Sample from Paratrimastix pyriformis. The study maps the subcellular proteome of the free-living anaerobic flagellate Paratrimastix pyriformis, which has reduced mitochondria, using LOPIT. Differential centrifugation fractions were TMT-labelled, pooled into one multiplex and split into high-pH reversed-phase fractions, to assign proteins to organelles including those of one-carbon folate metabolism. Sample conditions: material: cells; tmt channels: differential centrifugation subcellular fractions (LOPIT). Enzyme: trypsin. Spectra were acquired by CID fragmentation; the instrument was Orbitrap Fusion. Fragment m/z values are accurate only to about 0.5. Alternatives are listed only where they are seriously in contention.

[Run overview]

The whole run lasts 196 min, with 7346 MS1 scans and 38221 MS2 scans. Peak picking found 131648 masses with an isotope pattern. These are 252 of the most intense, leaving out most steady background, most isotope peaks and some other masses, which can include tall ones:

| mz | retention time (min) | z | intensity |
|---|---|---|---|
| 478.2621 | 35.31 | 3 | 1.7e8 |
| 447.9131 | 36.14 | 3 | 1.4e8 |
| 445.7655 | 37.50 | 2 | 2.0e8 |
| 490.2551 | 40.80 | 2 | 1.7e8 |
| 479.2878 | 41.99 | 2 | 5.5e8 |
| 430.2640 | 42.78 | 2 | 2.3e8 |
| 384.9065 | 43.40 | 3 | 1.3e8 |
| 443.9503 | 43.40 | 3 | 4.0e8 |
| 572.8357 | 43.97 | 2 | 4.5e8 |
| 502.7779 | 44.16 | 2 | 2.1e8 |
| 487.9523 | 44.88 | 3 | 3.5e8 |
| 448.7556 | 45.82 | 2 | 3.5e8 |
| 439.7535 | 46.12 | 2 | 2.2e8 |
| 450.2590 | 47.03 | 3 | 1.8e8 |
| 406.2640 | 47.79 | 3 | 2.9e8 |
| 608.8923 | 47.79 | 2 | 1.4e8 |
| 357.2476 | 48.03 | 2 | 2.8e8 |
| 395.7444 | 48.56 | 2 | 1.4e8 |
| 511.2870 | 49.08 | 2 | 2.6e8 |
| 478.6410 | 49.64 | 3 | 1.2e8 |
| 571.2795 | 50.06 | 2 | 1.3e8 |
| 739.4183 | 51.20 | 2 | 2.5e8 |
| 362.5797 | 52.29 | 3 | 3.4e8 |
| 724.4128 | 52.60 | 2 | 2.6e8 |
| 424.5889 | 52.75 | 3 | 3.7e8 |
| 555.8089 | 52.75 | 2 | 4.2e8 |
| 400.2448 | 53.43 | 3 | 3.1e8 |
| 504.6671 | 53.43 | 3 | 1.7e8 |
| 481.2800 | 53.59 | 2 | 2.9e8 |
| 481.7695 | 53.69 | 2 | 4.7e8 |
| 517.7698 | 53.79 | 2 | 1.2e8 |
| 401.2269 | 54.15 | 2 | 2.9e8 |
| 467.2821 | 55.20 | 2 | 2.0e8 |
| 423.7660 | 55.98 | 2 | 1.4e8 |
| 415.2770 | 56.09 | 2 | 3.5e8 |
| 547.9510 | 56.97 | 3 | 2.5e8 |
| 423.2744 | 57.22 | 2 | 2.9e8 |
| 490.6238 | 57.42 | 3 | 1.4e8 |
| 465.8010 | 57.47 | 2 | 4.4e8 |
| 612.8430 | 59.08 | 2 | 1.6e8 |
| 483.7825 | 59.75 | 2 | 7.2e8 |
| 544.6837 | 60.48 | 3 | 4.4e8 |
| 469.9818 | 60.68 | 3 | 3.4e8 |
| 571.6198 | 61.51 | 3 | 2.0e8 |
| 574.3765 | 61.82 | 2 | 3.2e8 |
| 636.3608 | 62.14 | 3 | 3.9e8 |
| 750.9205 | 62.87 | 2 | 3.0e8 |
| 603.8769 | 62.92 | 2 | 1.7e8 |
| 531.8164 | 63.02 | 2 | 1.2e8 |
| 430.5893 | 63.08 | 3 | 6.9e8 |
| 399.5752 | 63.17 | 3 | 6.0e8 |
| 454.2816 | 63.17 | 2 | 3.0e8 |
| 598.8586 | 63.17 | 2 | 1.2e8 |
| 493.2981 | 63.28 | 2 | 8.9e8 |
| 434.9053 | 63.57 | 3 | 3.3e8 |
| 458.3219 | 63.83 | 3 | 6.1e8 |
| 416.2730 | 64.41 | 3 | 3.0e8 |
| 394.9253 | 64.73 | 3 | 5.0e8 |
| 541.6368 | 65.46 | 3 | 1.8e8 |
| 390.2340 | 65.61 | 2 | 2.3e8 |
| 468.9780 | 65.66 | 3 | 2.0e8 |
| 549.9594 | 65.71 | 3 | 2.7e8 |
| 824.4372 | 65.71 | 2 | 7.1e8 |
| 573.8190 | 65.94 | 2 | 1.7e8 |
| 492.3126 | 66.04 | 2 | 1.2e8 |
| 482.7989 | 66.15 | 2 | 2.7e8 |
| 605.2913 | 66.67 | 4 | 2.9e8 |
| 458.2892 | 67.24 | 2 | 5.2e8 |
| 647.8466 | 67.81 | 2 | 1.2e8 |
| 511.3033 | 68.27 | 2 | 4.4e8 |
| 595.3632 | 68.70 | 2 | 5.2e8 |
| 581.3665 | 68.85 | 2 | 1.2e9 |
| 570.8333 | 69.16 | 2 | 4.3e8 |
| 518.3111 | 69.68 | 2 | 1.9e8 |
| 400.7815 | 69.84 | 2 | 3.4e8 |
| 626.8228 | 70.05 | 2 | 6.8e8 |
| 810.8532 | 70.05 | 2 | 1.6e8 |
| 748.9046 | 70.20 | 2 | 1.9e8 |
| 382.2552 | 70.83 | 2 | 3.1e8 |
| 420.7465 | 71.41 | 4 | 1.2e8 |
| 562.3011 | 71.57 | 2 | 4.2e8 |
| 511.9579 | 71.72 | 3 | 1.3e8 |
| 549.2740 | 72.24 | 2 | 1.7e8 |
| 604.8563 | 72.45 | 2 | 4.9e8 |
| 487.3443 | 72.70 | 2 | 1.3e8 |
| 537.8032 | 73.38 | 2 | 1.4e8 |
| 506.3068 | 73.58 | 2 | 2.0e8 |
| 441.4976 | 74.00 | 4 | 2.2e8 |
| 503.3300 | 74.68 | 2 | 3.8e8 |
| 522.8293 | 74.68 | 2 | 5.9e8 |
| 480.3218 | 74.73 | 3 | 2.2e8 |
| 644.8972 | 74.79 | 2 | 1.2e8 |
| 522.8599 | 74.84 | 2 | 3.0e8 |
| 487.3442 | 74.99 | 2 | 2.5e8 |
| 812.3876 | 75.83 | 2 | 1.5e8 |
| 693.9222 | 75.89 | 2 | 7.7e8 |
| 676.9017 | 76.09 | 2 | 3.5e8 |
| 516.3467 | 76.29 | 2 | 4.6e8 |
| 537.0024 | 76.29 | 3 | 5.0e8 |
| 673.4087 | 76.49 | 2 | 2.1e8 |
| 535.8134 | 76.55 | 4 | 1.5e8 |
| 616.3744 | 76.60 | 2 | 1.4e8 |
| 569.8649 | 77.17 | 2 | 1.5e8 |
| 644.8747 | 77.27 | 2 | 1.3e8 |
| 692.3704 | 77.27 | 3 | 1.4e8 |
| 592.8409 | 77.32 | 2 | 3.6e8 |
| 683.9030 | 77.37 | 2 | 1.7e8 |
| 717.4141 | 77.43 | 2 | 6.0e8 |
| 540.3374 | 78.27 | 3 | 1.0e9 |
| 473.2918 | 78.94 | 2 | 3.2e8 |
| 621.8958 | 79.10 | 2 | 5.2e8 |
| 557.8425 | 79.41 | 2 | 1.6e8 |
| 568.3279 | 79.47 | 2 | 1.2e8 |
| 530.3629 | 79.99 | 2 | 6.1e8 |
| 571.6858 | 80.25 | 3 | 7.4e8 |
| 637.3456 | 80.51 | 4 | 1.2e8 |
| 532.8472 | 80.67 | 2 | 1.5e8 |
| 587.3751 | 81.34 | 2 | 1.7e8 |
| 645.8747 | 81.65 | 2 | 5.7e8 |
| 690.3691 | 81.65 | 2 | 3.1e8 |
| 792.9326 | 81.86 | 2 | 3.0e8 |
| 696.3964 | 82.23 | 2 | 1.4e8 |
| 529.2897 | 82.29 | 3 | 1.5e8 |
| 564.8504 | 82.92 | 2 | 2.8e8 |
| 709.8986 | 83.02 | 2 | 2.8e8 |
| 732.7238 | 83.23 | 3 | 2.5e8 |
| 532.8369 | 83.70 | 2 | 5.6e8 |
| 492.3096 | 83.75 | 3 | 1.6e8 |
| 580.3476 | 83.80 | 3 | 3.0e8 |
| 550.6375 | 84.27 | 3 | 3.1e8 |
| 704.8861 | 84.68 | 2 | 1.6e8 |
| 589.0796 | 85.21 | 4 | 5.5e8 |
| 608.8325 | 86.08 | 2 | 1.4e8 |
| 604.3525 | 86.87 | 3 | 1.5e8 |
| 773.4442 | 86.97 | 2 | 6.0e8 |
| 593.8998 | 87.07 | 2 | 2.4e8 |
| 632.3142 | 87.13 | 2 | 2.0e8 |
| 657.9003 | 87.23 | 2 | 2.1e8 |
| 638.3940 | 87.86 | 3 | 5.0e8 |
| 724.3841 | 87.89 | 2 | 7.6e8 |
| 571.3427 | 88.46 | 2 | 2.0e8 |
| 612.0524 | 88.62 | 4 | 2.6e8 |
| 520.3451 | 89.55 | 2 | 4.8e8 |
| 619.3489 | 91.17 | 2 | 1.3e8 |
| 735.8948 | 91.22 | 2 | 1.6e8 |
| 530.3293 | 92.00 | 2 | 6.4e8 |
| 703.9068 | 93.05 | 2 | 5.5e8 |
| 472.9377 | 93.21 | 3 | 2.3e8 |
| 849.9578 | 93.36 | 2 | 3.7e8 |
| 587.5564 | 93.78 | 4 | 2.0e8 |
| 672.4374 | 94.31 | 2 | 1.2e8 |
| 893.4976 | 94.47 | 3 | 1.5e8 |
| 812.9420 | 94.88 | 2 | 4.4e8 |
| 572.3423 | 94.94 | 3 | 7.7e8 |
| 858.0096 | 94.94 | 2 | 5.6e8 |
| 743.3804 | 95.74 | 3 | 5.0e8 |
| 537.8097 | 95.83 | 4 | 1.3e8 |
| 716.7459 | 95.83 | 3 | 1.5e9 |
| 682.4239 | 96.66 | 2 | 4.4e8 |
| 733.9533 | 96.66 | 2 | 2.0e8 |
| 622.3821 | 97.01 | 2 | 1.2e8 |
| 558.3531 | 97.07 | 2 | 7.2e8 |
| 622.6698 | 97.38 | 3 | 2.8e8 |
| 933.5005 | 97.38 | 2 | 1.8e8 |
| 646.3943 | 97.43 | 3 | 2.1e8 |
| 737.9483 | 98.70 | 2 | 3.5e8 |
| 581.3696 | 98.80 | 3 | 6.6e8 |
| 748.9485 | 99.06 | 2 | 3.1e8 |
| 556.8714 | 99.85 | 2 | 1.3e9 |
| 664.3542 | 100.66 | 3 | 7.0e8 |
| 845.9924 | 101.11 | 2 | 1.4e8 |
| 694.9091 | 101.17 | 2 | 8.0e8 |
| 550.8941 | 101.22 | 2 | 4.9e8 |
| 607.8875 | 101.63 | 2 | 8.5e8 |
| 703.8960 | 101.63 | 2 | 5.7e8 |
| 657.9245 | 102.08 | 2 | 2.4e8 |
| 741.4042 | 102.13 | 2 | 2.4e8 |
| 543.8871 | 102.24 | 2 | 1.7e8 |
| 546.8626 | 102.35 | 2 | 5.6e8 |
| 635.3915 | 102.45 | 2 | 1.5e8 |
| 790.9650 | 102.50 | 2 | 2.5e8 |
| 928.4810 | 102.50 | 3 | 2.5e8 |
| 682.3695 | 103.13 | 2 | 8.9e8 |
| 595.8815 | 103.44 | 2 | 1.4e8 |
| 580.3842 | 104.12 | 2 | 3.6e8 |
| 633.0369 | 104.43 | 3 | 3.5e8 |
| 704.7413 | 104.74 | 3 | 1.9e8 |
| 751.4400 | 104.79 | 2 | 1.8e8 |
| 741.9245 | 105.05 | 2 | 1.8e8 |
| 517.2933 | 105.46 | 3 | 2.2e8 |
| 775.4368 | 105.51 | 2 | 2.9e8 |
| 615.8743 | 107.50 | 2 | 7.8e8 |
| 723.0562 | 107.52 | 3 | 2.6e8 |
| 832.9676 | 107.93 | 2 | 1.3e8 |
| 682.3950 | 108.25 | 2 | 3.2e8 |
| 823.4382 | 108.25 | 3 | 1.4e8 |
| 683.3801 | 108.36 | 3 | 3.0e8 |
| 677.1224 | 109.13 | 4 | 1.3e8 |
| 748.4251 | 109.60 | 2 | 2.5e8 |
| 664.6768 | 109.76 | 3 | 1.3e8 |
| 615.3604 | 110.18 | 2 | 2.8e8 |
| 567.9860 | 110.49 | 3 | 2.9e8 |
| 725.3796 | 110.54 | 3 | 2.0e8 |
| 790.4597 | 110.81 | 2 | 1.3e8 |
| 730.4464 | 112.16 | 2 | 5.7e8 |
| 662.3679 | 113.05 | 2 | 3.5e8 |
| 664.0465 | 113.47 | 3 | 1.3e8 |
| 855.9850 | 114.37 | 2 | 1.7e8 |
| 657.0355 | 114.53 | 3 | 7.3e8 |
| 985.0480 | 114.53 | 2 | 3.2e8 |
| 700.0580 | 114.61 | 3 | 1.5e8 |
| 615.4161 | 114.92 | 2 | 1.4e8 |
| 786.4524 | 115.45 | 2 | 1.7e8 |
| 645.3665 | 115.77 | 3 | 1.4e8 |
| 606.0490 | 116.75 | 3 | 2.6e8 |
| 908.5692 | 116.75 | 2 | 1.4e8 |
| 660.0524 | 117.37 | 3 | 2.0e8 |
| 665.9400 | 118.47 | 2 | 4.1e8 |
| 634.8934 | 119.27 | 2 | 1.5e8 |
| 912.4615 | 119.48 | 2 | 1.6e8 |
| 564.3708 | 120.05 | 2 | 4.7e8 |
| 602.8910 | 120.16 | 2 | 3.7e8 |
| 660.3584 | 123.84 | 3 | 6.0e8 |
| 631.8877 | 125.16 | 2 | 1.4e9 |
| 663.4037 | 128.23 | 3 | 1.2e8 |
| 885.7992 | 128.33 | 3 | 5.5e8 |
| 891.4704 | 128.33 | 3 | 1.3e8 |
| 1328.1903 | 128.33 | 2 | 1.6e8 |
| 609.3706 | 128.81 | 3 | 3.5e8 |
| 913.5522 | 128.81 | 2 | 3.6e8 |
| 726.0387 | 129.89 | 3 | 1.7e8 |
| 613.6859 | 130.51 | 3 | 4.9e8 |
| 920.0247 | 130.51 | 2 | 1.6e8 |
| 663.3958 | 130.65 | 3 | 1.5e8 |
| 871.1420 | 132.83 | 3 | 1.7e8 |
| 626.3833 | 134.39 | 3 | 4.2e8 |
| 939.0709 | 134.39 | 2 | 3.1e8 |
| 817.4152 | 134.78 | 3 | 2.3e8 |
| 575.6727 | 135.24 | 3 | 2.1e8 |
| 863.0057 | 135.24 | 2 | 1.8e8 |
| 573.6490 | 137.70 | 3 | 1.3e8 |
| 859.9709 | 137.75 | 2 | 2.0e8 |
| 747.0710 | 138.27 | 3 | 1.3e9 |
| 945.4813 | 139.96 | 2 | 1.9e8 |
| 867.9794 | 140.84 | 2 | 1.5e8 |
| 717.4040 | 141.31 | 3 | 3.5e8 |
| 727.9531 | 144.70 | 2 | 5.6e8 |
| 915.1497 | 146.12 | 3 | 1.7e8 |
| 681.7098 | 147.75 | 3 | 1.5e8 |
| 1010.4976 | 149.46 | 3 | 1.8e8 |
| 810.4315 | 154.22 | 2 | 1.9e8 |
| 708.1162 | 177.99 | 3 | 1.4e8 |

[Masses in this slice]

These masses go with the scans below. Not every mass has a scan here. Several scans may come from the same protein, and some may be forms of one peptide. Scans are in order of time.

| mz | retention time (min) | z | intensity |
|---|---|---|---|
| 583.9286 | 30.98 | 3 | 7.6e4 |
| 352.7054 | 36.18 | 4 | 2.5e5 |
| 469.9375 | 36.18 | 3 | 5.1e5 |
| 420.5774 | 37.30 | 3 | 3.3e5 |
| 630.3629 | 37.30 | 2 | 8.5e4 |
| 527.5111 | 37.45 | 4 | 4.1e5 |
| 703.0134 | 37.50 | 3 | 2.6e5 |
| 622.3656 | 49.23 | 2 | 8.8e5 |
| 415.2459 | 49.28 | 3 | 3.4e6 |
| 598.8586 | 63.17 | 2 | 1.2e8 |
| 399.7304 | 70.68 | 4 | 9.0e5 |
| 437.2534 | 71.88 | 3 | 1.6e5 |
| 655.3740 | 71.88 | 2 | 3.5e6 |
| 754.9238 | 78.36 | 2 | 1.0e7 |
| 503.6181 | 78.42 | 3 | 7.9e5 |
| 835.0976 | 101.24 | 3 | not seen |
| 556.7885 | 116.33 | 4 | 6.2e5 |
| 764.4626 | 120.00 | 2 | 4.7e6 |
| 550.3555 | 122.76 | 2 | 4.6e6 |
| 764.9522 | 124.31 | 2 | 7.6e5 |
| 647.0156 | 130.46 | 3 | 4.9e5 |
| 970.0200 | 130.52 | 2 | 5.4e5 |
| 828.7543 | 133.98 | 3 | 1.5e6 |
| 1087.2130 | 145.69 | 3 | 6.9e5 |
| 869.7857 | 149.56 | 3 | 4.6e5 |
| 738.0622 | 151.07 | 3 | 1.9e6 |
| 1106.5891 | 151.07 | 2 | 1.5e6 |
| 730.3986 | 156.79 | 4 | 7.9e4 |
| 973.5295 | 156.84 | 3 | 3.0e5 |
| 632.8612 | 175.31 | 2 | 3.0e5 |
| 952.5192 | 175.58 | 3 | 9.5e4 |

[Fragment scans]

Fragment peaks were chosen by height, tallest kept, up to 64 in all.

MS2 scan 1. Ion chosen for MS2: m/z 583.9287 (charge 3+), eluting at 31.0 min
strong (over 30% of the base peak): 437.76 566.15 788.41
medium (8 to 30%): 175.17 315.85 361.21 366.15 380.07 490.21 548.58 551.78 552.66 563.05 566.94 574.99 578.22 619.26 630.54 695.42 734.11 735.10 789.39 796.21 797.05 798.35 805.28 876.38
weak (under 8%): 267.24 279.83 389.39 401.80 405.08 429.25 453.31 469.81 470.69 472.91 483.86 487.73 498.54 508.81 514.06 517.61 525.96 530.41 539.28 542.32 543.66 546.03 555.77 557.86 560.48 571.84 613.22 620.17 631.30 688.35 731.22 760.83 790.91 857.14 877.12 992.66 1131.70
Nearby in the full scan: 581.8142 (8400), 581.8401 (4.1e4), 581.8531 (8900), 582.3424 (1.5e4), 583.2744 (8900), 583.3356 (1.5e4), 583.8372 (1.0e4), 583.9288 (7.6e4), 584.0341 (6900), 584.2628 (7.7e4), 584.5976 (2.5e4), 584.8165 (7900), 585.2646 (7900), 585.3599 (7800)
First choice: [+229.1629]-ERDEDAADEEADR
Confidence: 99%
Source protein: RRP15-like protein (PAPYR_3575, A0ABQ8UQ78)
Fragment annotation:
175.17  y1+ +R
361.21  y3+ +AD
490.21  y4+ +E
619.26  y5+ +E
734.11  y6+ +D
805.28  y7+ +A
876.38  y8+ +A
315.85  b3++ +[+229.1629]-ERD
380.07  b4++ +E
437.76  b5++ +D
508.81  b7++ +AA
1131.70  b8+ +D
566.15  b8++
695.42  b10++ +EE
788.41  b12++ +AD
551.78  y10-H2O++
613.22  b3-NH3+
630.54  b3+ or b9++
578.22  p-H2O+++
620.17  y5+ 13C

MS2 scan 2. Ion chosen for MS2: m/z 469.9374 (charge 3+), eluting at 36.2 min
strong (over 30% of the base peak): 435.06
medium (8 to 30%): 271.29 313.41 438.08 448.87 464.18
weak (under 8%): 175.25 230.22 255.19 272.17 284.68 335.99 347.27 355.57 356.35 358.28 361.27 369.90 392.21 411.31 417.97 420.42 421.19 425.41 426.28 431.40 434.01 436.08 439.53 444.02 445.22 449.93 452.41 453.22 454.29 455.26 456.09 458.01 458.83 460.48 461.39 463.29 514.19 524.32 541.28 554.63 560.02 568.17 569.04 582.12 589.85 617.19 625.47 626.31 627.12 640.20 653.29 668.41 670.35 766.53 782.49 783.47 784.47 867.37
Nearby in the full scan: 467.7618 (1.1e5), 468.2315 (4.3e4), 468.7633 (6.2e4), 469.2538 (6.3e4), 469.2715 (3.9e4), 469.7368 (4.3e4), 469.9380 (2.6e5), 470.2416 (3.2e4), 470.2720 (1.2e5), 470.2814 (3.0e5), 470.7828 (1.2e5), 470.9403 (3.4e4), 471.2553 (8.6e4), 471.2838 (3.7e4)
First choice: [+229.1629]-SHNGIELRPR
Confidence: 98%
Source protein: CRE-RME-8 protein (PAPYR_609, A0ABQ8UXX0)
Fragment annotation:
175.25  y1+ +R
271.29  y4++ +LRP
670.35  y5+ +E
454.29  b2+ +[+229.1629]-SH
625.47  b4+ +NG
313.41  b4++
867.37  b6+ +IE
569.04  b8++ +LR
255.19  y2-NH3+
524.32  y4-NH3+
464.18  p-H2O+++

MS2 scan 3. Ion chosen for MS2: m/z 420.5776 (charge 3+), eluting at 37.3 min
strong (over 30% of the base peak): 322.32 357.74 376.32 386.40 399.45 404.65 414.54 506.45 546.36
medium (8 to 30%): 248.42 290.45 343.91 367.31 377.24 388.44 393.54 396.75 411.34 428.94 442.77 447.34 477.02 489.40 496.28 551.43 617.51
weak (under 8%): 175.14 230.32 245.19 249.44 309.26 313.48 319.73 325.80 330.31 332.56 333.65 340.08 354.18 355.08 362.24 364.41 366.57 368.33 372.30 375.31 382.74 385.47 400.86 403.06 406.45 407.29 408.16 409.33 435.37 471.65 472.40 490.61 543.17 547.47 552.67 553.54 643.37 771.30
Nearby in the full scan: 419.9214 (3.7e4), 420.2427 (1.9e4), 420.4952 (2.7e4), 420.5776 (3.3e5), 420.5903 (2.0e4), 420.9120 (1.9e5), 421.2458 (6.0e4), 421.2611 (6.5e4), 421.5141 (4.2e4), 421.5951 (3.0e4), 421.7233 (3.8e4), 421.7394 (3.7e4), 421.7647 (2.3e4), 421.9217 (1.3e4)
First choice: [+229.1629]-HEM[+15.9949]AGIK[+229.1629]
Confidence: 99%
Source protein: Uncharacterized protein (PAPYR_9879, A0ABQ8UB17)
Fragment annotation:
376.32  y1+ +K[+229.1629]
489.40  y2+ +I
546.36  y3+ +G
617.51  y4+ +A
309.26  y4++
382.74  y5++ +M[+15.9949]
447.34  y6++ +E
367.31  b1+ +[+229.1629]-H
496.28  b2+ +E
643.37  b3+ +M[+15.9949]
322.32  b3++
357.74  b4++ +A
771.30  b5+ +G
386.40  b5++
442.77  b6++ +I
472.40  y2-NH3+
414.54  p-H2O+++
368.33  b1+ 13C
377.24  y1+ 13C
547.47  y3+ 13C

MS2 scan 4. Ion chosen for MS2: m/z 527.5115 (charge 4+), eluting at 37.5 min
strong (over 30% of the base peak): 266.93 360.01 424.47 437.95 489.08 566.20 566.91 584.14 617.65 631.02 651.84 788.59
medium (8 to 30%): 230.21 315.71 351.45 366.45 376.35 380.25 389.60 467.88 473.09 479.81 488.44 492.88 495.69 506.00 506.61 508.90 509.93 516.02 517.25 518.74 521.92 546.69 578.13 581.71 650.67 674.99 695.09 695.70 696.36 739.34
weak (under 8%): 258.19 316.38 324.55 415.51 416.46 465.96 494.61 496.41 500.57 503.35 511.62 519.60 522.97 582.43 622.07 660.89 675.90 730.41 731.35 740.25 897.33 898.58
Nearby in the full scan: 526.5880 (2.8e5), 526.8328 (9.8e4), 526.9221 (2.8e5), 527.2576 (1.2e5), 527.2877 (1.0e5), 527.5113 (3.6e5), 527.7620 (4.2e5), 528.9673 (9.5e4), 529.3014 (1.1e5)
Relative to scan 1, the neutral mass is about 357.25 Da heavier. Shared peaks include that scan's b3++, b4++, b5++, b7++, b8++, b10++ and b12++.
First choice: [+229.1629]-ERDEDAADEEADRK[+229.1629]
Confidence: 99%
Source protein: RRP15-like protein (PAPYR_3575, A0ABQ8UQ78)
Fragment annotation:
376.35  y1+ +K[+229.1629]
266.93  y2++ +R
360.01  y4++ +AD
424.47  y5++ +E
489.08  y6++ +E
546.69  y7++ +D
581.71  y8++ +A
617.65  y9++ +A
674.99  y10++ +D
739.34  y11++ +E
258.19  b2++ +[+229.1629]-ER
315.71  b3++ +D
380.25  b4++ +E
437.95  b5++ +D
508.90  b7++ +AA
566.20  b8++ +D
631.02  b9++ +E
695.70  b10++ +E
788.59  b12++ +AD

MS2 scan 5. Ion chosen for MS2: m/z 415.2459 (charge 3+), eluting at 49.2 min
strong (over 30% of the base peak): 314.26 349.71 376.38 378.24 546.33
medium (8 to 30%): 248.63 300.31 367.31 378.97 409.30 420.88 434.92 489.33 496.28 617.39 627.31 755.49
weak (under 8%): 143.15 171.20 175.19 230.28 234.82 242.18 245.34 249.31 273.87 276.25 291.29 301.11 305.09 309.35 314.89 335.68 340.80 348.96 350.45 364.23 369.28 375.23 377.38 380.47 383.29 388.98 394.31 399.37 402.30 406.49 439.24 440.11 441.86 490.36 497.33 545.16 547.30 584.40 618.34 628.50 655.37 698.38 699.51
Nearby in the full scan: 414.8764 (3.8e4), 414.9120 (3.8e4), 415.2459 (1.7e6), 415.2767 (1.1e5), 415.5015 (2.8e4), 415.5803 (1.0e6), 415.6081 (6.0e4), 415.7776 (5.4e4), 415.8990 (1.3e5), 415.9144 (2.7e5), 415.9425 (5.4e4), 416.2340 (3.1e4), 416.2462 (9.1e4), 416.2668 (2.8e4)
Compared with scan 3, this peptide measures about 16.00 Da lighter. Shared peaks include that scan's b1+, b2+, y1+, y2+, y3+, y4+ and y4++. Shifted by that mass, divided by the ion's charge: that scan's b3+ to 627.31, b3++ to 314.26, b4++ to 349.71, b5+ to 755.49, b5++ to 378.24.
First choice: [+229.1629]-HEMAGIK[+229.1629]
Confidence: 99%
Source protein: Uncharacterized protein (PAPYR_9879, A0ABQ8UB17)
Fragment annotation:
376.38  y1+ +K[+229.1629]
489.33  y2+ +I
245.34  y2++
546.33  y3+ +G
273.87  y3++
617.39  y4+ +A
309.35  y4++
375.23  y5++ +M
367.31  b1+ +[+229.1629]-H
496.28  b2+ +E
248.63  b2++
627.31  b3+ +M
314.26  b3++
698.38  b4+ +A
349.71  b4++
755.49  b5+ +G
378.24  b5++
434.92  b6++ +I
409.30  p-H2O+++
377.38  y1+ 13C
490.36  y2+ 13C
497.33  b2+ 13C
547.30  y3+ 13C
618.34  y4+ 13C
628.50  b3+ 13C
699.51  b4+ 13C

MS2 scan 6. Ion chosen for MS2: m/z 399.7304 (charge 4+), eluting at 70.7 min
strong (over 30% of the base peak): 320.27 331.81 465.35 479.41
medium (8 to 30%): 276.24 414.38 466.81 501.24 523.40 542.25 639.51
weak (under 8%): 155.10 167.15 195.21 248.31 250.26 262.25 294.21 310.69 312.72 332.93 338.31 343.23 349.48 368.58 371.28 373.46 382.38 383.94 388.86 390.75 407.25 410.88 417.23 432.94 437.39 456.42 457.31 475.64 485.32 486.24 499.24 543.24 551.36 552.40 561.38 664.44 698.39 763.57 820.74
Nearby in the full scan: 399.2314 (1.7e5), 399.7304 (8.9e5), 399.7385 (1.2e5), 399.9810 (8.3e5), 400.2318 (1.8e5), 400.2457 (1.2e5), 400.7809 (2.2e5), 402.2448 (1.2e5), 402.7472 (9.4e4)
First choice: [+229.1629]-IAHLVGHPGFYR
Confidence: 99%
Source protein: Uncharacterized protein (PAPYR_9879, A0ABQ8UB17)
Fragment annotation:
485.32  y3+ +FYR
542.25  y4+ +G
639.51  y5+ +P
417.23  y7++ +GH
466.81  y8++ +V
349.48  y9+++ +L
414.38  b2+ +[+229.1629]-IA
551.36  b3+ +H
276.24  b3++
763.57  b5+ +LV
382.38  b5++
820.74  b6+ +G
410.88  b6++
479.41  b7++ +H
523.40  y9++ or a3+
486.24  y3+ 13C
543.24  y4+ 13C
552.40  b3+ 13C

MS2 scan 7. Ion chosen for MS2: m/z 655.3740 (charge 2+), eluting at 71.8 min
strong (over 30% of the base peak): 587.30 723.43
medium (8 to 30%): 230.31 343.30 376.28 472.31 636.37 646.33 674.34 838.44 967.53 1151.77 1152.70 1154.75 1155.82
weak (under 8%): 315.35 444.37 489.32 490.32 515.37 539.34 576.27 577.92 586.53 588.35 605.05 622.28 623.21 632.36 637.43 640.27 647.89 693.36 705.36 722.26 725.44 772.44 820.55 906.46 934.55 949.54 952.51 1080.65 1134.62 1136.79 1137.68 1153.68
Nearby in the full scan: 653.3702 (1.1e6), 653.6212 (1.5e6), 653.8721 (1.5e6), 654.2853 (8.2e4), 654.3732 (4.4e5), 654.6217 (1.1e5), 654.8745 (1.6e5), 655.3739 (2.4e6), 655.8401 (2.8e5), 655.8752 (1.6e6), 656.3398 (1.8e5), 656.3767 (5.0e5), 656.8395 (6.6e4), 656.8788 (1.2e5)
First choice: [+229.1629]-IEDSPYK[+229.1629]
Confidence: 99%
Source protein: CRE-RME-8 protein (PAPYR_609, A0ABQ8UXX0)
Fragment annotation:
376.28  y1+ +K[+229.1629]
539.34  y2+ +Y
636.37  y3+ +P
723.43  y4+ +S
838.44  y5+ +D
967.53  y6+ +E
343.30  b1+ +[+229.1629]-I
472.31  b2+ +E
587.30  b3+ +D
674.34  b4+ +S
934.55  b6+ +PY
705.36  y4-H2O+
820.55  y5-H2O+
949.54  y6-H2O+
315.35  a1+
588.35  b3+ 13C
637.43  y3+ 13C

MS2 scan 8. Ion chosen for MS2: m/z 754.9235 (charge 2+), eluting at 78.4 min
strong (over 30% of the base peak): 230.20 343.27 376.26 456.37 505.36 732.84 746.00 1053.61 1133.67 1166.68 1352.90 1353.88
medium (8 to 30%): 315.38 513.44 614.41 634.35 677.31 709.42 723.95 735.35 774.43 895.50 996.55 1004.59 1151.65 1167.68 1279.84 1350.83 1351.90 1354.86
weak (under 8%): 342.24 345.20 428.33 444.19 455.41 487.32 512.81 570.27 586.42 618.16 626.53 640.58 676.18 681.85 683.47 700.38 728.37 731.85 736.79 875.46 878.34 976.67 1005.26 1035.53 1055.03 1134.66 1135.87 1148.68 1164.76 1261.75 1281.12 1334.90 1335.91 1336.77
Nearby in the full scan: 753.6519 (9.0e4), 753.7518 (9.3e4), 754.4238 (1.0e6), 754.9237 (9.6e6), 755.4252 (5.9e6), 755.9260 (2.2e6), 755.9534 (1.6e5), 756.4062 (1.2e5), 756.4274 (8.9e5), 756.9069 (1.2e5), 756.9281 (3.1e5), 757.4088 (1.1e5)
First choice: [+229.1629]-ILGTC[+57.0215]TEEK[+229.1629]
Confidence: 99%
Source protein: Uncharacterized protein (PAPYR_9879, A0ABQ8UB17)
Fragment annotation:
376.26  y1+ +K[+229.1629]
505.36  y2+ +E
634.35  y3+ +E
735.35  y4+ +T
895.50  y5+ +C[+57.0215]
996.55  y6+ +T
1053.61  y7+ +G
1166.68  y8+ +L
343.27  b1+ +[+229.1629]-I
456.37  b2+ +L
513.44  b3+ +G
614.41  b4+ +T
774.43  b5+ +C[+57.0215]
875.46  b6+ +T
1004.59  b7+ +E
1133.67  b8+ +E
487.32  y2-H2O+
1035.53  y7-H2O+
1148.68  y8-H2O+
315.38  a1+
428.33  a2+
586.42  a4+
976.67  a7+
746.00  p-H2O++
1134.66  b8+ 13C
1167.68  y8+ 13C

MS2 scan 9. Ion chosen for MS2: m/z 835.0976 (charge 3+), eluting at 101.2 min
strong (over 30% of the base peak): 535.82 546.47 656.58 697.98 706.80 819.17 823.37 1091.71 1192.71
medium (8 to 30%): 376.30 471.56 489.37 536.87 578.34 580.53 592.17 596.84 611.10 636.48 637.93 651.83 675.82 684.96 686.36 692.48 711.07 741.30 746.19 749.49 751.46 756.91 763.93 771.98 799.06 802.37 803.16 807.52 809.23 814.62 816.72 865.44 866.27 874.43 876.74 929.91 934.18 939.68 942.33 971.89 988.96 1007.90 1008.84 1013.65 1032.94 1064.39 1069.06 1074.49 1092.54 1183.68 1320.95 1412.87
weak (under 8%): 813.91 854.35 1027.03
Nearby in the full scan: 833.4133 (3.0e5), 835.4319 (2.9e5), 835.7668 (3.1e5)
First choice: [+229.1629]-HM[+15.9949]GGGAWAGLQTPENDFIK[+229.1629]
Confidence: 99%
Source protein: CRE-RME-8 protein (PAPYR_609, A0ABQ8UXX0)
Fragment annotation:
376.30  y1+ +K[+229.1629]
489.37  y2+ +I
636.48  y3+ +F
751.46  y4+ +D
865.44  y5+ +N
1091.71  y7+ +PE
546.47  y7++
1192.71  y8+ +T
1320.95  y9+ +Q
746.19  y11++ +GL
874.43  y13++ +WA
1069.06  y18++
942.33  b7+
1013.65  b8+ +A
535.82  b9++ +G
1183.68  b10+ +L
656.58  b11++ +Q
1412.87  b12+ +T
706.80  b12++
1007.90  b17++
697.98  b12-H2O++
1092.54  y7+ 13C

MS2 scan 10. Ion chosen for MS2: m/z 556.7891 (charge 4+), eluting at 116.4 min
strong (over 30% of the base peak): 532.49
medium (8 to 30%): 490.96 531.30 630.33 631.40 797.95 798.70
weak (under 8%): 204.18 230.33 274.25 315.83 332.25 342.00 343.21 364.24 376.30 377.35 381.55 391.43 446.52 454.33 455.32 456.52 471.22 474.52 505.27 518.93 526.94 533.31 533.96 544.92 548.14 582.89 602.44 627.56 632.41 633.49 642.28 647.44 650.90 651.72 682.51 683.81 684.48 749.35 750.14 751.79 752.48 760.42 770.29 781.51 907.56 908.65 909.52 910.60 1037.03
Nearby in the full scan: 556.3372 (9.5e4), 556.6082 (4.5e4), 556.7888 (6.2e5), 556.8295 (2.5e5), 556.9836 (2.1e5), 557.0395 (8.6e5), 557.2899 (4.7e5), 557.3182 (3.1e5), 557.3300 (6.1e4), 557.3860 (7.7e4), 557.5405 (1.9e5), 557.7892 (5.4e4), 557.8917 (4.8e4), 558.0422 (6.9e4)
First choice: [+229.1629]-FPGVPMLWNHHEFEVR
Confidence: 99%
Source protein: CRE-RME-8 protein (PAPYR_609, A0ABQ8UXX0)
Fragment annotation:
274.25  y2+ +VR
683.81  y10++
749.35  y11++ +M
797.95  y12++ +P
532.49  y12+++
531.30  b3+ +[+229.1629]-FPG
630.33  b4+ +V
631.40  b4+ 13C

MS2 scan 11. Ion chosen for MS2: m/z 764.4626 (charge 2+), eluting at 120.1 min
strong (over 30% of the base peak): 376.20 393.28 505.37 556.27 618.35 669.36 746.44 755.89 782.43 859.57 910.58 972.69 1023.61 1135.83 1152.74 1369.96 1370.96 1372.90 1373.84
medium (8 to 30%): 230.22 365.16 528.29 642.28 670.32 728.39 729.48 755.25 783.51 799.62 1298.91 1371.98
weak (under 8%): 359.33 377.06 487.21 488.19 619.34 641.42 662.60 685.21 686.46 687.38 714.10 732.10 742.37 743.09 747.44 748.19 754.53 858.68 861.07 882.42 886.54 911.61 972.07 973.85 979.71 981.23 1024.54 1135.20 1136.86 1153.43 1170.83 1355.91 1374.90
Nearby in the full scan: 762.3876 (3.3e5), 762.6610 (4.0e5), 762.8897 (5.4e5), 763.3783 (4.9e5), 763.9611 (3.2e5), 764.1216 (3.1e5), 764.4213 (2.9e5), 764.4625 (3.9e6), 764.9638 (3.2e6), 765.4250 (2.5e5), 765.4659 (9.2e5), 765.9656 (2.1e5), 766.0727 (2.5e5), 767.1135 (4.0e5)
First choice: [+229.1629]-YYLLQLEK[+229.1629]
Confidence: 99%
Source protein: CRE-RME-8 protein (PAPYR_609, A0ABQ8UXX0)
Fragment annotation:
376.20  y1+ +K[+229.1629]
505.37  y2+ +E
618.35  y3+ +L
746.44  y4+ +Q
859.57  y5+ +L
972.69  y6+ +L
1135.83  y7+ +Y
393.28  b1+ +[+229.1629]-Y
556.27  b2+ +Y
669.36  b3+ +L
782.43  b4+ +L
910.58  b5+ +Q
1023.61  b6+ +L
1152.74  b7+ +E
359.33  y1-NH3+
728.39  y4-H2O+
365.16  a1+
528.29  a2+
641.42  a3+
754.53  a4+
755.89  p-H2O++
377.06  y1+ 13C
619.34  y3+ 13C
670.32  b3+ 13C
747.44  y4+ 13C
783.51  b4+ 13C
911.61  b5+ 13C
973.85  y6+ 13C
1024.54  b6+ 13C
1136.86  y7+ 13C

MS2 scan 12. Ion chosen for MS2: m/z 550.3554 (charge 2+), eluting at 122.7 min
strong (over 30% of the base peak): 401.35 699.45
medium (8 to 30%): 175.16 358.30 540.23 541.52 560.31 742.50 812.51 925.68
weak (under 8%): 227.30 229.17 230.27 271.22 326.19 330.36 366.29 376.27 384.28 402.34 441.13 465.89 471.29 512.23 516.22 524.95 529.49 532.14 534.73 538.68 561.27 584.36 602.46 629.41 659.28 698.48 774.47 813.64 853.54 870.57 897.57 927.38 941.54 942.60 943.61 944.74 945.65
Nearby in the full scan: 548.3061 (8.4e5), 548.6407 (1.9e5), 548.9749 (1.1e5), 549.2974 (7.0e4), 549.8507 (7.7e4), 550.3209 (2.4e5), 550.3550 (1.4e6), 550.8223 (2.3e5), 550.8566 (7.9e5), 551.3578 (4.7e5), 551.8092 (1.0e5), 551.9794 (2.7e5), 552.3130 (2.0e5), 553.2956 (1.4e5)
First choice: [+229.1629]-QLLDLLR
Confidence: 50%
Lower-ranked matches: [+229.1629]-QLIDLLR 50%
I/L variants: identical fragment masses.
Source protein: CRE-RME-8 protein (PAPYR_609, A0ABQ8UXX0)
Fragment annotation for the leading candidate:
175.16  y1+ +R
401.35  y3+ +LL
516.22  y4+ +D
629.41  y5+ +L
742.50  y6+ +L
358.30  b1+ +[+229.1629]-Q
471.29  b2+ +L
584.36  b3+ +L
699.45  b4+ +D
812.51  b5+ +L
925.68  b6+ +L
271.22  y2-NH3+
330.36  a1+
541.52  p-H2O++
402.34  y3+ 13C
813.64  b5+ 13C

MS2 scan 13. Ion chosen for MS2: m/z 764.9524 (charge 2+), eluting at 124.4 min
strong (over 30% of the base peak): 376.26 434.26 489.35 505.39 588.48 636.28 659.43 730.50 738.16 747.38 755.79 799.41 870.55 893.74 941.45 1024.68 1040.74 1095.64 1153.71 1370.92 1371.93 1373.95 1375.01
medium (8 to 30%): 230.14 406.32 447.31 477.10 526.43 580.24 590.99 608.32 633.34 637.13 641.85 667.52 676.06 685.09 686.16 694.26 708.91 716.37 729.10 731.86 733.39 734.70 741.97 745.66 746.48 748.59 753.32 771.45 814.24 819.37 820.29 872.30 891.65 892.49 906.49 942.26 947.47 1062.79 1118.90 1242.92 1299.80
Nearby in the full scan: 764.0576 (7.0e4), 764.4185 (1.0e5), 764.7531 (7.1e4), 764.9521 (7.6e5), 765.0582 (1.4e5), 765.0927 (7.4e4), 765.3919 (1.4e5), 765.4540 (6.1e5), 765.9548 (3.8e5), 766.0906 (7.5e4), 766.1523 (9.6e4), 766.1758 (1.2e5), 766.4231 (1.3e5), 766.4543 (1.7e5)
First choice: [+229.1629]-GFAMYAAVLK[+229.1629]
Confidence: 99%
Source protein: CRE-RME-8 protein (PAPYR_609, A0ABQ8UXX0)
Fragment annotation:
376.26  y1+ +K[+229.1629]
489.35  y2+ +L
588.48  y3+ +V
659.43  y4+ +A
730.50  y5+ +A
893.74  y6+ +Y
447.31  y6++
1024.68  y7+ +M
1095.64  y8+ +A
434.26  b2+ +[+229.1629]-GF
505.39  b3+ +A
636.28  b4+ +M
799.41  b5+ +Y
870.55  b6+ +A
941.45  b7+ +A
1153.71  b9+ +VL
406.32  a2+
608.32  a4+
771.45  a5+
755.79  p-H2O++
637.13  b4+ 13C
942.26  b7+ 13C

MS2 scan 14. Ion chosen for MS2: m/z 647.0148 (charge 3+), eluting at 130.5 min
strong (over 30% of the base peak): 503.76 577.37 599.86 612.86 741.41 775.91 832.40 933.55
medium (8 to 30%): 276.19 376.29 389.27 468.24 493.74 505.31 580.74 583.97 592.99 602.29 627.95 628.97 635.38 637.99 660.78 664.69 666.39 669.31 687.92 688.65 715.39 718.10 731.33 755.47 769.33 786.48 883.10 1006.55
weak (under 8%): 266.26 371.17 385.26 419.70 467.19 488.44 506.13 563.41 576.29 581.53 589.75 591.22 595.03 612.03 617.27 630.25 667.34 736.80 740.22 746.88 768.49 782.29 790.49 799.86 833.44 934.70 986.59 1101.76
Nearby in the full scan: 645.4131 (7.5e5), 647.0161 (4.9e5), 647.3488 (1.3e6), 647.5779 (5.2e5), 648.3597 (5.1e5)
First choice: [+229.1629]-TSYC[+57.0215]PPAFALNVLTR
Confidence: 99%
Source protein: Cilia- and flagella-associated protein 61 (PAPYR_197, A0ABQ8UVQ4)
Fragment annotation:
276.19  y2+ +TR
389.27  y3+ +L
488.44  y4+ +V
602.29  y5+ +N
715.39  y6+ +L
786.48  y7+ +A
933.55  y8+ +F
467.19  y8++
1101.76  y10+ +PA
599.86  y11++ +P
741.41  b4+
468.24  b6++ +PP
1006.55  b7+ +A
503.76  b7++
577.37  b8++ +F
612.86  b9++ +A
669.31  b10++ +L
775.91  b12++ +NV
832.40  b13++ +L
883.10  b14++ +T
768.49  y7-H2O+
986.59  y9-H2O+
493.74  y9-H2O++
934.70  y8+ 13C

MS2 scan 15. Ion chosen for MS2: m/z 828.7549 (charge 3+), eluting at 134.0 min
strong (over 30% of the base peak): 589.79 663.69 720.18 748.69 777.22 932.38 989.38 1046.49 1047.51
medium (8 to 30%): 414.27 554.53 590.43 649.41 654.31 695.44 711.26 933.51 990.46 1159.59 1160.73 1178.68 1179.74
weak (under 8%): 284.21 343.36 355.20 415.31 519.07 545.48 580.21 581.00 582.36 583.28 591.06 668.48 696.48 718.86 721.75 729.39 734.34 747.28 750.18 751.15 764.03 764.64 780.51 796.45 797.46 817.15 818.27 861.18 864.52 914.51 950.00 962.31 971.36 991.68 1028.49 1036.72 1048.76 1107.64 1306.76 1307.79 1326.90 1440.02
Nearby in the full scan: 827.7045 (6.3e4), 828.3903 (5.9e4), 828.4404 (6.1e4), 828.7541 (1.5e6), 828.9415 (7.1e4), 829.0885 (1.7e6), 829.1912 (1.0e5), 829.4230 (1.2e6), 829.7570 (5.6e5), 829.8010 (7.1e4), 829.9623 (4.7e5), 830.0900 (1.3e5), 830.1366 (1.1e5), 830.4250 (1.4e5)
First choice: [+229.1629]-LAPALEPDAAFLGGPADSEEER
Confidence: 99%
Source protein: Cilia- and flagella-associated protein 61 (PAPYR_197, A0ABQ8UVQ4)
Fragment annotation:
649.41  y5+
932.38  y8+ +PAD
989.38  y9+ +G
1046.49  y10+ +G
1159.59  y11+ +L
580.21  y11++
343.36  b1+ +[+229.1629]-L
414.27  b2+ +A
582.36  b4+ +PA
695.44  b5+ +L
1036.72  b8+ +EPD
1107.64  b9+ +A
1178.68  b10+ +A
589.79  b10++
663.69  b11++ +F
720.18  b12++ +L
748.69  b13++ +G
777.22  b14++ +G
861.18  b16++ +PA
747.28  y6-NH3+
971.36  y9-H2O+
1028.49  y10-H2O+
1307.79  b11-H2O+
554.53  b9++ or a4+
711.26  b12-H2O++ or b12-NH3++
415.31  b2+ 13C
583.28  b4+ 13C
696.48  b5+ 13C
933.51  y8+ 13C
990.46  y9+ 13C
1047.51  y10+ 13C
1160.73  y11+ 13C
1179.74  b10+ 13C

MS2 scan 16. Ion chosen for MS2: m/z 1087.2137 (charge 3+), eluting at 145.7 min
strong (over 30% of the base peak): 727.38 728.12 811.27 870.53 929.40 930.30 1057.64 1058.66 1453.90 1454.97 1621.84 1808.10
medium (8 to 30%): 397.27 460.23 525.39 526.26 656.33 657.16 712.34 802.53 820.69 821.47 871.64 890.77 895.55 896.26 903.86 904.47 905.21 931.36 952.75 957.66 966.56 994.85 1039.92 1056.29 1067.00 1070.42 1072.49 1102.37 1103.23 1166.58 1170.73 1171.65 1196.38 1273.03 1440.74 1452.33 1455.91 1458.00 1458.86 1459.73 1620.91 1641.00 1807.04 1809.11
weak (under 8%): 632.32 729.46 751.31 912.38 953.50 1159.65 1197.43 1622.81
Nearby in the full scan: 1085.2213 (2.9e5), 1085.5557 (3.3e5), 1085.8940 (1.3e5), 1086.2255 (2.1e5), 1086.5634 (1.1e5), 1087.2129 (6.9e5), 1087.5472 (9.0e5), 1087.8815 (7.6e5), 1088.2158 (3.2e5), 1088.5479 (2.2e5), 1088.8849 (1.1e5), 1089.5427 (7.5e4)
First choice: [+229.1629]-ETPVTLSSNNGQYWPWIQPAETAGDLR
Confidence: 90%
Source protein: CRE-RME-8 protein (PAPYR_609, A0ABQ8UXX0)
Fragment annotation:
632.32  y6+
929.40  y9+ +PAE
1057.64  y10+ +Q
1170.73  y11+ +I
1453.90  y13+ +PW
727.38  y13++
820.69  y14++ +W
994.85  y17++ +GQY
656.33  b4+
870.53  b6+ +TL
957.66  b7+ +S
1458.00  b12+
1620.91  b13+ +Y
811.27  b13++
1807.04  b14+ +W
903.86  b14++
952.75  b15++ +P
1102.37  b17++ +WI
1166.58  b18++ +Q
912.38  y9-NH3+
1440.74  b12-NH3+
460.23  y4+ or b2+
657.16  b4+ 13C
871.64  b6+ 13C
930.30  y9+ 13C
1058.66  y10+ 13C
1171.65  y11+ 13C
1458.86  b12+ 13C

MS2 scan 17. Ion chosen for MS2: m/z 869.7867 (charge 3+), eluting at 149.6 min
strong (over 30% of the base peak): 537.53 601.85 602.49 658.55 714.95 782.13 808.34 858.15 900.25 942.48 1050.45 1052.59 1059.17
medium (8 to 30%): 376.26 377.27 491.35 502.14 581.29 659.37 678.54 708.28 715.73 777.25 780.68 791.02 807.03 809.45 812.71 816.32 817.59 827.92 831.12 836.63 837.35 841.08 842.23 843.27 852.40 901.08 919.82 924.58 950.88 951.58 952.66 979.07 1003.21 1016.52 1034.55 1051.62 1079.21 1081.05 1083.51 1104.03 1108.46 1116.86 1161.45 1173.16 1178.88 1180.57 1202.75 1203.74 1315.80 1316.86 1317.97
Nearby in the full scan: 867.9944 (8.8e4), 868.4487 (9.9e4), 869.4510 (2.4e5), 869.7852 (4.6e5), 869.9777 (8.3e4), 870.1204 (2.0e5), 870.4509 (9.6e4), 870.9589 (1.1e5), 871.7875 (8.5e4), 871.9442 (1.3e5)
First choice: [+229.1629]-YGEFYLAELIQNQTDTDK[+229.1629] as its M+1 isotope
Confidence: 90%
Source protein: Cilia- and flagella-associated protein 61 (PAPYR_197, A0ABQ8UVQ4)
Fragment annotation:
376.26  y1+ +K[+229.1629]
491.35  y2+ +D
808.34  y5+ +TDT
1050.45  y7+ +NQ
1079.21  y16++
601.85  b8++
1315.80  b9+ +L
658.55  b9++
714.95  b10++ +I
900.25  b13++ +QNQ
1161.45  y8-NH3+
708.28  b4-H2O+
809.45  y5+ 13C
1051.62  y7+ 13C

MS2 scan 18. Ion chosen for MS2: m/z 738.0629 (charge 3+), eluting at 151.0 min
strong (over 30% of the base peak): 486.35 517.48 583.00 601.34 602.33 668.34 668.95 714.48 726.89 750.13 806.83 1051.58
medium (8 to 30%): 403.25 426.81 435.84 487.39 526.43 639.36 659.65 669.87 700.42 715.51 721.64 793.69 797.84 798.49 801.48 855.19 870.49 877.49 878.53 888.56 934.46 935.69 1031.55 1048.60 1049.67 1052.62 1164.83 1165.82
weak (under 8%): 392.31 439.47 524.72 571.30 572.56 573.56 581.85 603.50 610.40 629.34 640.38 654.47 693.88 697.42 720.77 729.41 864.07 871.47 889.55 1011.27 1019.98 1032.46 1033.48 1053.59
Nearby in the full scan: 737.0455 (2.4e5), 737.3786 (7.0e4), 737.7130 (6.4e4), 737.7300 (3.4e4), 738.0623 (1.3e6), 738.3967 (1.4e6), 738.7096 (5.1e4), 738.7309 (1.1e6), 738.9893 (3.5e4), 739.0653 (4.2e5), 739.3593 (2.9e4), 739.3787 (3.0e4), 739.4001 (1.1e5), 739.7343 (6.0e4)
First choice: [+229.1629]-LLDETSYLNGYIDPLTR
Confidence: 99%
Source protein: Uncharacterized protein (PAPYR_9879, A0ABQ8UB17)
Fragment annotation:
486.35  y4+
601.34  y5+ +D
714.48  y6+ +I
877.49  y7+ +Y
934.46  y8+ +G
1048.60  y9+ +N
524.72  y9++
571.30  b3+ +[+229.1629]-LLD
700.42  b4+ +E
801.48  b5+ +T
888.56  b6+ +S
1051.58  b7+ +Y
526.43  b7++
583.00  b8++ +L
668.34  b10++ +NG
750.13  b11++ +Y
806.83  b12++ +I
864.07  b13++ +D
1031.55  y9-NH3+
855.19  b13-H2O++
487.39  y4+ 13C
602.33  y5+ 13C
715.51  y6+ 13C
878.53  y7+ 13C
889.55  b6+ 13C
1032.46  y9-NH3+ 13C
1052.62  b7+ 13C

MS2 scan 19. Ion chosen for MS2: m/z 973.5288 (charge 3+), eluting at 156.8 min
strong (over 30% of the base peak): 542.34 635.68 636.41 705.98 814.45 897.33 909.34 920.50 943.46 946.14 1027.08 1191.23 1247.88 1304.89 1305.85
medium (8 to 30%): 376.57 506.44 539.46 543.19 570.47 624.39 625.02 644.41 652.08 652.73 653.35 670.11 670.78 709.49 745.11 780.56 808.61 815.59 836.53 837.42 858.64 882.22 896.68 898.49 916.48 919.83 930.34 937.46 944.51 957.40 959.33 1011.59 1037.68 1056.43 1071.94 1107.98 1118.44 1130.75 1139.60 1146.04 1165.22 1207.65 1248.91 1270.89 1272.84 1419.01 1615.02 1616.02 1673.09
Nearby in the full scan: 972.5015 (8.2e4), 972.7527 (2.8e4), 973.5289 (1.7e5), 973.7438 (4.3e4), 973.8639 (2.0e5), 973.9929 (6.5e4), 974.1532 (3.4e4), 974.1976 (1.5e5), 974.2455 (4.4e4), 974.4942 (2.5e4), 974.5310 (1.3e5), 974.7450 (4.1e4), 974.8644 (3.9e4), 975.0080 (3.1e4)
First choice: [+229.1629]-GAALPC[+57.0215]VLQMC[+57.0215]ALGPLQEQLYK[+229.1629]
Confidence: 99%
Source protein: CRE-RME-8 protein (PAPYR_609, A0ABQ8UXX0)
Fragment annotation:
376.57  y1+ +K[+229.1629]
539.46  y2+ +Y
652.73  y3+ +L
780.56  y4+ +Q
909.34  y5+ +E
1037.68  y6+ +Q
1247.88  y8+ +PL
1304.89  y9+ +G
709.49  y10++ +L
745.11  y11++ +A
542.34  b4+
1139.60  b9+
1270.89  b10+ +M
1615.02  b13+ +C[+57.0215]AL
836.53  b14++ +G
543.19  b4+ 13C
1248.91  y8+ 13C
1305.85  y9+ 13C

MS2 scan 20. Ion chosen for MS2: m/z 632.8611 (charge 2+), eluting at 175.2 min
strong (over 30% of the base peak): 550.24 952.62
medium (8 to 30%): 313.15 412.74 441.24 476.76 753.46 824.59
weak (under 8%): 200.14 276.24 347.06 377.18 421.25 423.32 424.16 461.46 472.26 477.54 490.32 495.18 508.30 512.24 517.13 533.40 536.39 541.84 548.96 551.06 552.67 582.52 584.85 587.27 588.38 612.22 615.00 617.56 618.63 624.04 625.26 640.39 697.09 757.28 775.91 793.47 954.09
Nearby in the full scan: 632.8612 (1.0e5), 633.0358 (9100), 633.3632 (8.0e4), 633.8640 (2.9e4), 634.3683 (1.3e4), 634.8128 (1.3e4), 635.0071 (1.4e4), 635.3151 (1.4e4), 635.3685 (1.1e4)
First choice: [+229.1629]-ELPALAQFF
Confidence: 99%
Source protein: Cilia- and flagella-associated protein 61 (PAPYR_197, A0ABQ8UVQ4)
Fragment annotation:
313.15  y2+ +FF
441.24  y3+ +Q
512.24  y4+ +A
793.47  y7+ +PAL
472.26  b2+ +[+229.1629]-EL
640.39  b4+ +PA
753.46  b5+ +L
824.59  b6+ +A
952.62  b7+ +Q
423.32  y3-H2O+
624.04  p-H2O++

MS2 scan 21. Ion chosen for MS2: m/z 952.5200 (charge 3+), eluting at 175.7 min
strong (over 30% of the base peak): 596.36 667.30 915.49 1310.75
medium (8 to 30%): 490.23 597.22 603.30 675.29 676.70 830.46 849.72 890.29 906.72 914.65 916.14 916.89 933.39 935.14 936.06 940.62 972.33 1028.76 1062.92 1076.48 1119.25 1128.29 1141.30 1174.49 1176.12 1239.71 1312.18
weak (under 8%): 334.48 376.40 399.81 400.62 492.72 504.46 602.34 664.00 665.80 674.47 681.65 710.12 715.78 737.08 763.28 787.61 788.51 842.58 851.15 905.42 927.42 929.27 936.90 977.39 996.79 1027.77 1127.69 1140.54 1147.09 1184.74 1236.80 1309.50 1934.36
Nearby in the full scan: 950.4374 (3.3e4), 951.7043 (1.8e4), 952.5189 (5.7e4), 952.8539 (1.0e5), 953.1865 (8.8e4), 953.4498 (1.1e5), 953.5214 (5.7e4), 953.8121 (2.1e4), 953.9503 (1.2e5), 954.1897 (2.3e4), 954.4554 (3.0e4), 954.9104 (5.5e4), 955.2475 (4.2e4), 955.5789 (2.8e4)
First choice: [+42.0106]-M[+15.9949]ENAVAQILGTQLTSEQPVLALNK[+229.1629]
Confidence: 90%
Source protein: RRP15-like protein (PAPYR_3575, A0ABQ8UQ78)
Fragment annotation:
376.40  y1+ +K[+229.1629]
490.23  y2+ +N
787.61  y5+ +LAL
492.72  y7++ +PV
914.65  y15++
1027.77  y17++ +IL
504.46  b4+
915.49  b8+
1028.76  b9+ +L
1310.75  y10-NH3+
603.30  b5+ or y3+

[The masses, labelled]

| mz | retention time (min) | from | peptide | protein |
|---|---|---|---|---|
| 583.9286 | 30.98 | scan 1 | [+229.1629]-ERDEDAADEEADR | RRP15-like protein (A0ABQ8UQ78) |
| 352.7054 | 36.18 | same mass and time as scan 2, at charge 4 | [+229.1629]-SHNGIELRPR | CRE-RME-8 protein (A0ABQ8UXX0) |
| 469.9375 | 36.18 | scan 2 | [+229.1629]-SHNGIELRPR | CRE-RME-8 protein (A0ABQ8UXX0) |
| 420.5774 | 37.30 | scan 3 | [+229.1629]-HEM[+15.9949]AGIK[+229.1629] | Uncharacterized protein (A0ABQ8UB17) |
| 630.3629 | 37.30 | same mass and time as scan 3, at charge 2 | [+229.1629]-HEM[+15.9949]AGIK[+229.1629] | Uncharacterized protein (A0ABQ8UB17) |
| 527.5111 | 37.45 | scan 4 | [+229.1629]-ERDEDAADEEADRK[+229.1629] | RRP15-like protein (A0ABQ8UQ78) |
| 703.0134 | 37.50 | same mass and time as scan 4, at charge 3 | [+229.1629]-ERDEDAADEEADRK[+229.1629] | RRP15-like protein (A0ABQ8UQ78) |
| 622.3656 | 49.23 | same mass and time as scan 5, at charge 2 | [+229.1629]-HEMAGIK[+229.1629] | Uncharacterized protein (A0ABQ8UB17) |
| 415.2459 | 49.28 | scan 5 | [+229.1629]-HEMAGIK[+229.1629] | Uncharacterized protein (A0ABQ8UB17) |
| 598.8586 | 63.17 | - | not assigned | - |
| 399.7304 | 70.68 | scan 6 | [+229.1629]-IAHLVGHPGFYR | Uncharacterized protein (A0ABQ8UB17) |
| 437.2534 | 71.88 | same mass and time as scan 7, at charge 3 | [+229.1629]-IEDSPYK[+229.1629] | CRE-RME-8 protein (A0ABQ8UXX0) |
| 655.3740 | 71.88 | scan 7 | [+229.1629]-IEDSPYK[+229.1629] | CRE-RME-8 protein (A0ABQ8UXX0) |
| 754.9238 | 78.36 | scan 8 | [+229.1629]-ILGTC[+57.0215]TEEK[+229.1629] | Uncharacterized protein (A0ABQ8UB17) |
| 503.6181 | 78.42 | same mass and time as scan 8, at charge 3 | [+229.1629]-ILGTC[+57.0215]TEEK[+229.1629] | Uncharacterized protein (A0ABQ8UB17) |
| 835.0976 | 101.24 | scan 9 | [+229.1629]-HM[+15.9949]GGGAWAGLQTPENDFIK[+229.1629] | CRE-RME-8 protein (A0ABQ8UXX0) |
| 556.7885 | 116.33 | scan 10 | [+229.1629]-FPGVPMLWNHHEFEVR | CRE-RME-8 protein (A0ABQ8UXX0) |
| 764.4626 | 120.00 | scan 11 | [+229.1629]-YYLLQLEK[+229.1629] | CRE-RME-8 protein (A0ABQ8UXX0) |
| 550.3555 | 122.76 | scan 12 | [+229.1629]-QLLDLLR (I or L uncertain) | CRE-RME-8 protein (A0ABQ8UXX0) |
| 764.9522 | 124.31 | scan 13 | [+229.1629]-GFAMYAAVLK[+229.1629] | CRE-RME-8 protein (A0ABQ8UXX0) |
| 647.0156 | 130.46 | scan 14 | [+229.1629]-TSYC[+57.0215]PPAFALNVLTR | Cilia- and flagella-associated protein 61 (A0ABQ8UVQ4) |
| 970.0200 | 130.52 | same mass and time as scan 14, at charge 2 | [+229.1629]-TSYC[+57.0215]PPAFALNVLTR | Cilia- and flagella-associated protein 61 (A0ABQ8UVQ4) |
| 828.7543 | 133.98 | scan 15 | [+229.1629]-LAPALEPDAAFLGGPADSEEER | Cilia- and flagella-associated protein 61 (A0ABQ8UVQ4) |
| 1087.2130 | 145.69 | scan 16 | [+229.1629]-ETPVTLSSNNGQYWPWIQPAETAGDLR | CRE-RME-8 protein (A0ABQ8UXX0) |
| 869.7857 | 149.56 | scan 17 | [+229.1629]-YGEFYLAELIQNQTDTDK[+229.1629] as its M+1 isotope | Cilia- and flagella-associated protein 61 (A0ABQ8UVQ4) |
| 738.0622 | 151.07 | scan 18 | [+229.1629]-LLDETSYLNGYIDPLTR | Uncharacterized protein (A0ABQ8UB17) |
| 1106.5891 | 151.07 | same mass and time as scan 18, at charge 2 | [+229.1629]-LLDETSYLNGYIDPLTR | Uncharacterized protein (A0ABQ8UB17) |
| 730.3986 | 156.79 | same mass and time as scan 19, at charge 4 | [+229.1629]-GAALPC[+57.0215]VLQMC[+57.0215]ALGPLQEQLYK[+229.1629] | CRE-RME-8 protein (A0ABQ8UXX0) |
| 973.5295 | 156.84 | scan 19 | [+229.1629]-GAALPC[+57.0215]VLQMC[+57.0215]ALGPLQEQLYK[+229.1629] | CRE-RME-8 protein (A0ABQ8UXX0) |
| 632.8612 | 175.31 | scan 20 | [+229.1629]-ELPALAQFF | Cilia- and flagella-associated protein 61 (A0ABQ8UVQ4) |
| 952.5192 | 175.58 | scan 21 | [+42.0106]-M[+15.9949]ENAVAQILGTQLTSEQPVLALNK[+229.1629] | RRP15-like protein (A0ABQ8UQ78) |

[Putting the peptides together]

- Scans 1, 4 and 21: 3 peptides of RRP15-like protein (PAPYR_3575, A0ABQ8UQ78). These scans cover residues 1-24 and 168-181 of its 221 residues.
- Scans 2, 7, 9, 10, 11, 12, 13, 16 and 19: 9 peptides of CRE-RME-8 protein (PAPYR_609, A0ABQ8UXX0). These scans cover residues 237-246, 298-324, 390-396, 737-752, 765-772, 932-948, 1443-1464 and 1489-1507 of its 2511 residues.
- Scans 3, 5, 6, 8 and 18: 4 peptides of Uncharacterized protein (PAPYR_9879, A0ABQ8UB17). These scans cover residues 71-87, 465-476, 650-658 and 837-843 of its 867 residues.
- Scans 14, 15, 17 and 20: 4 peptides of Cilia- and flagella-associated protein 61 (PAPYR_197, A0ABQ8UVQ4). These scans cover residues 152-160, 216-233, 385-406 and 655-669 of its 1141 residues.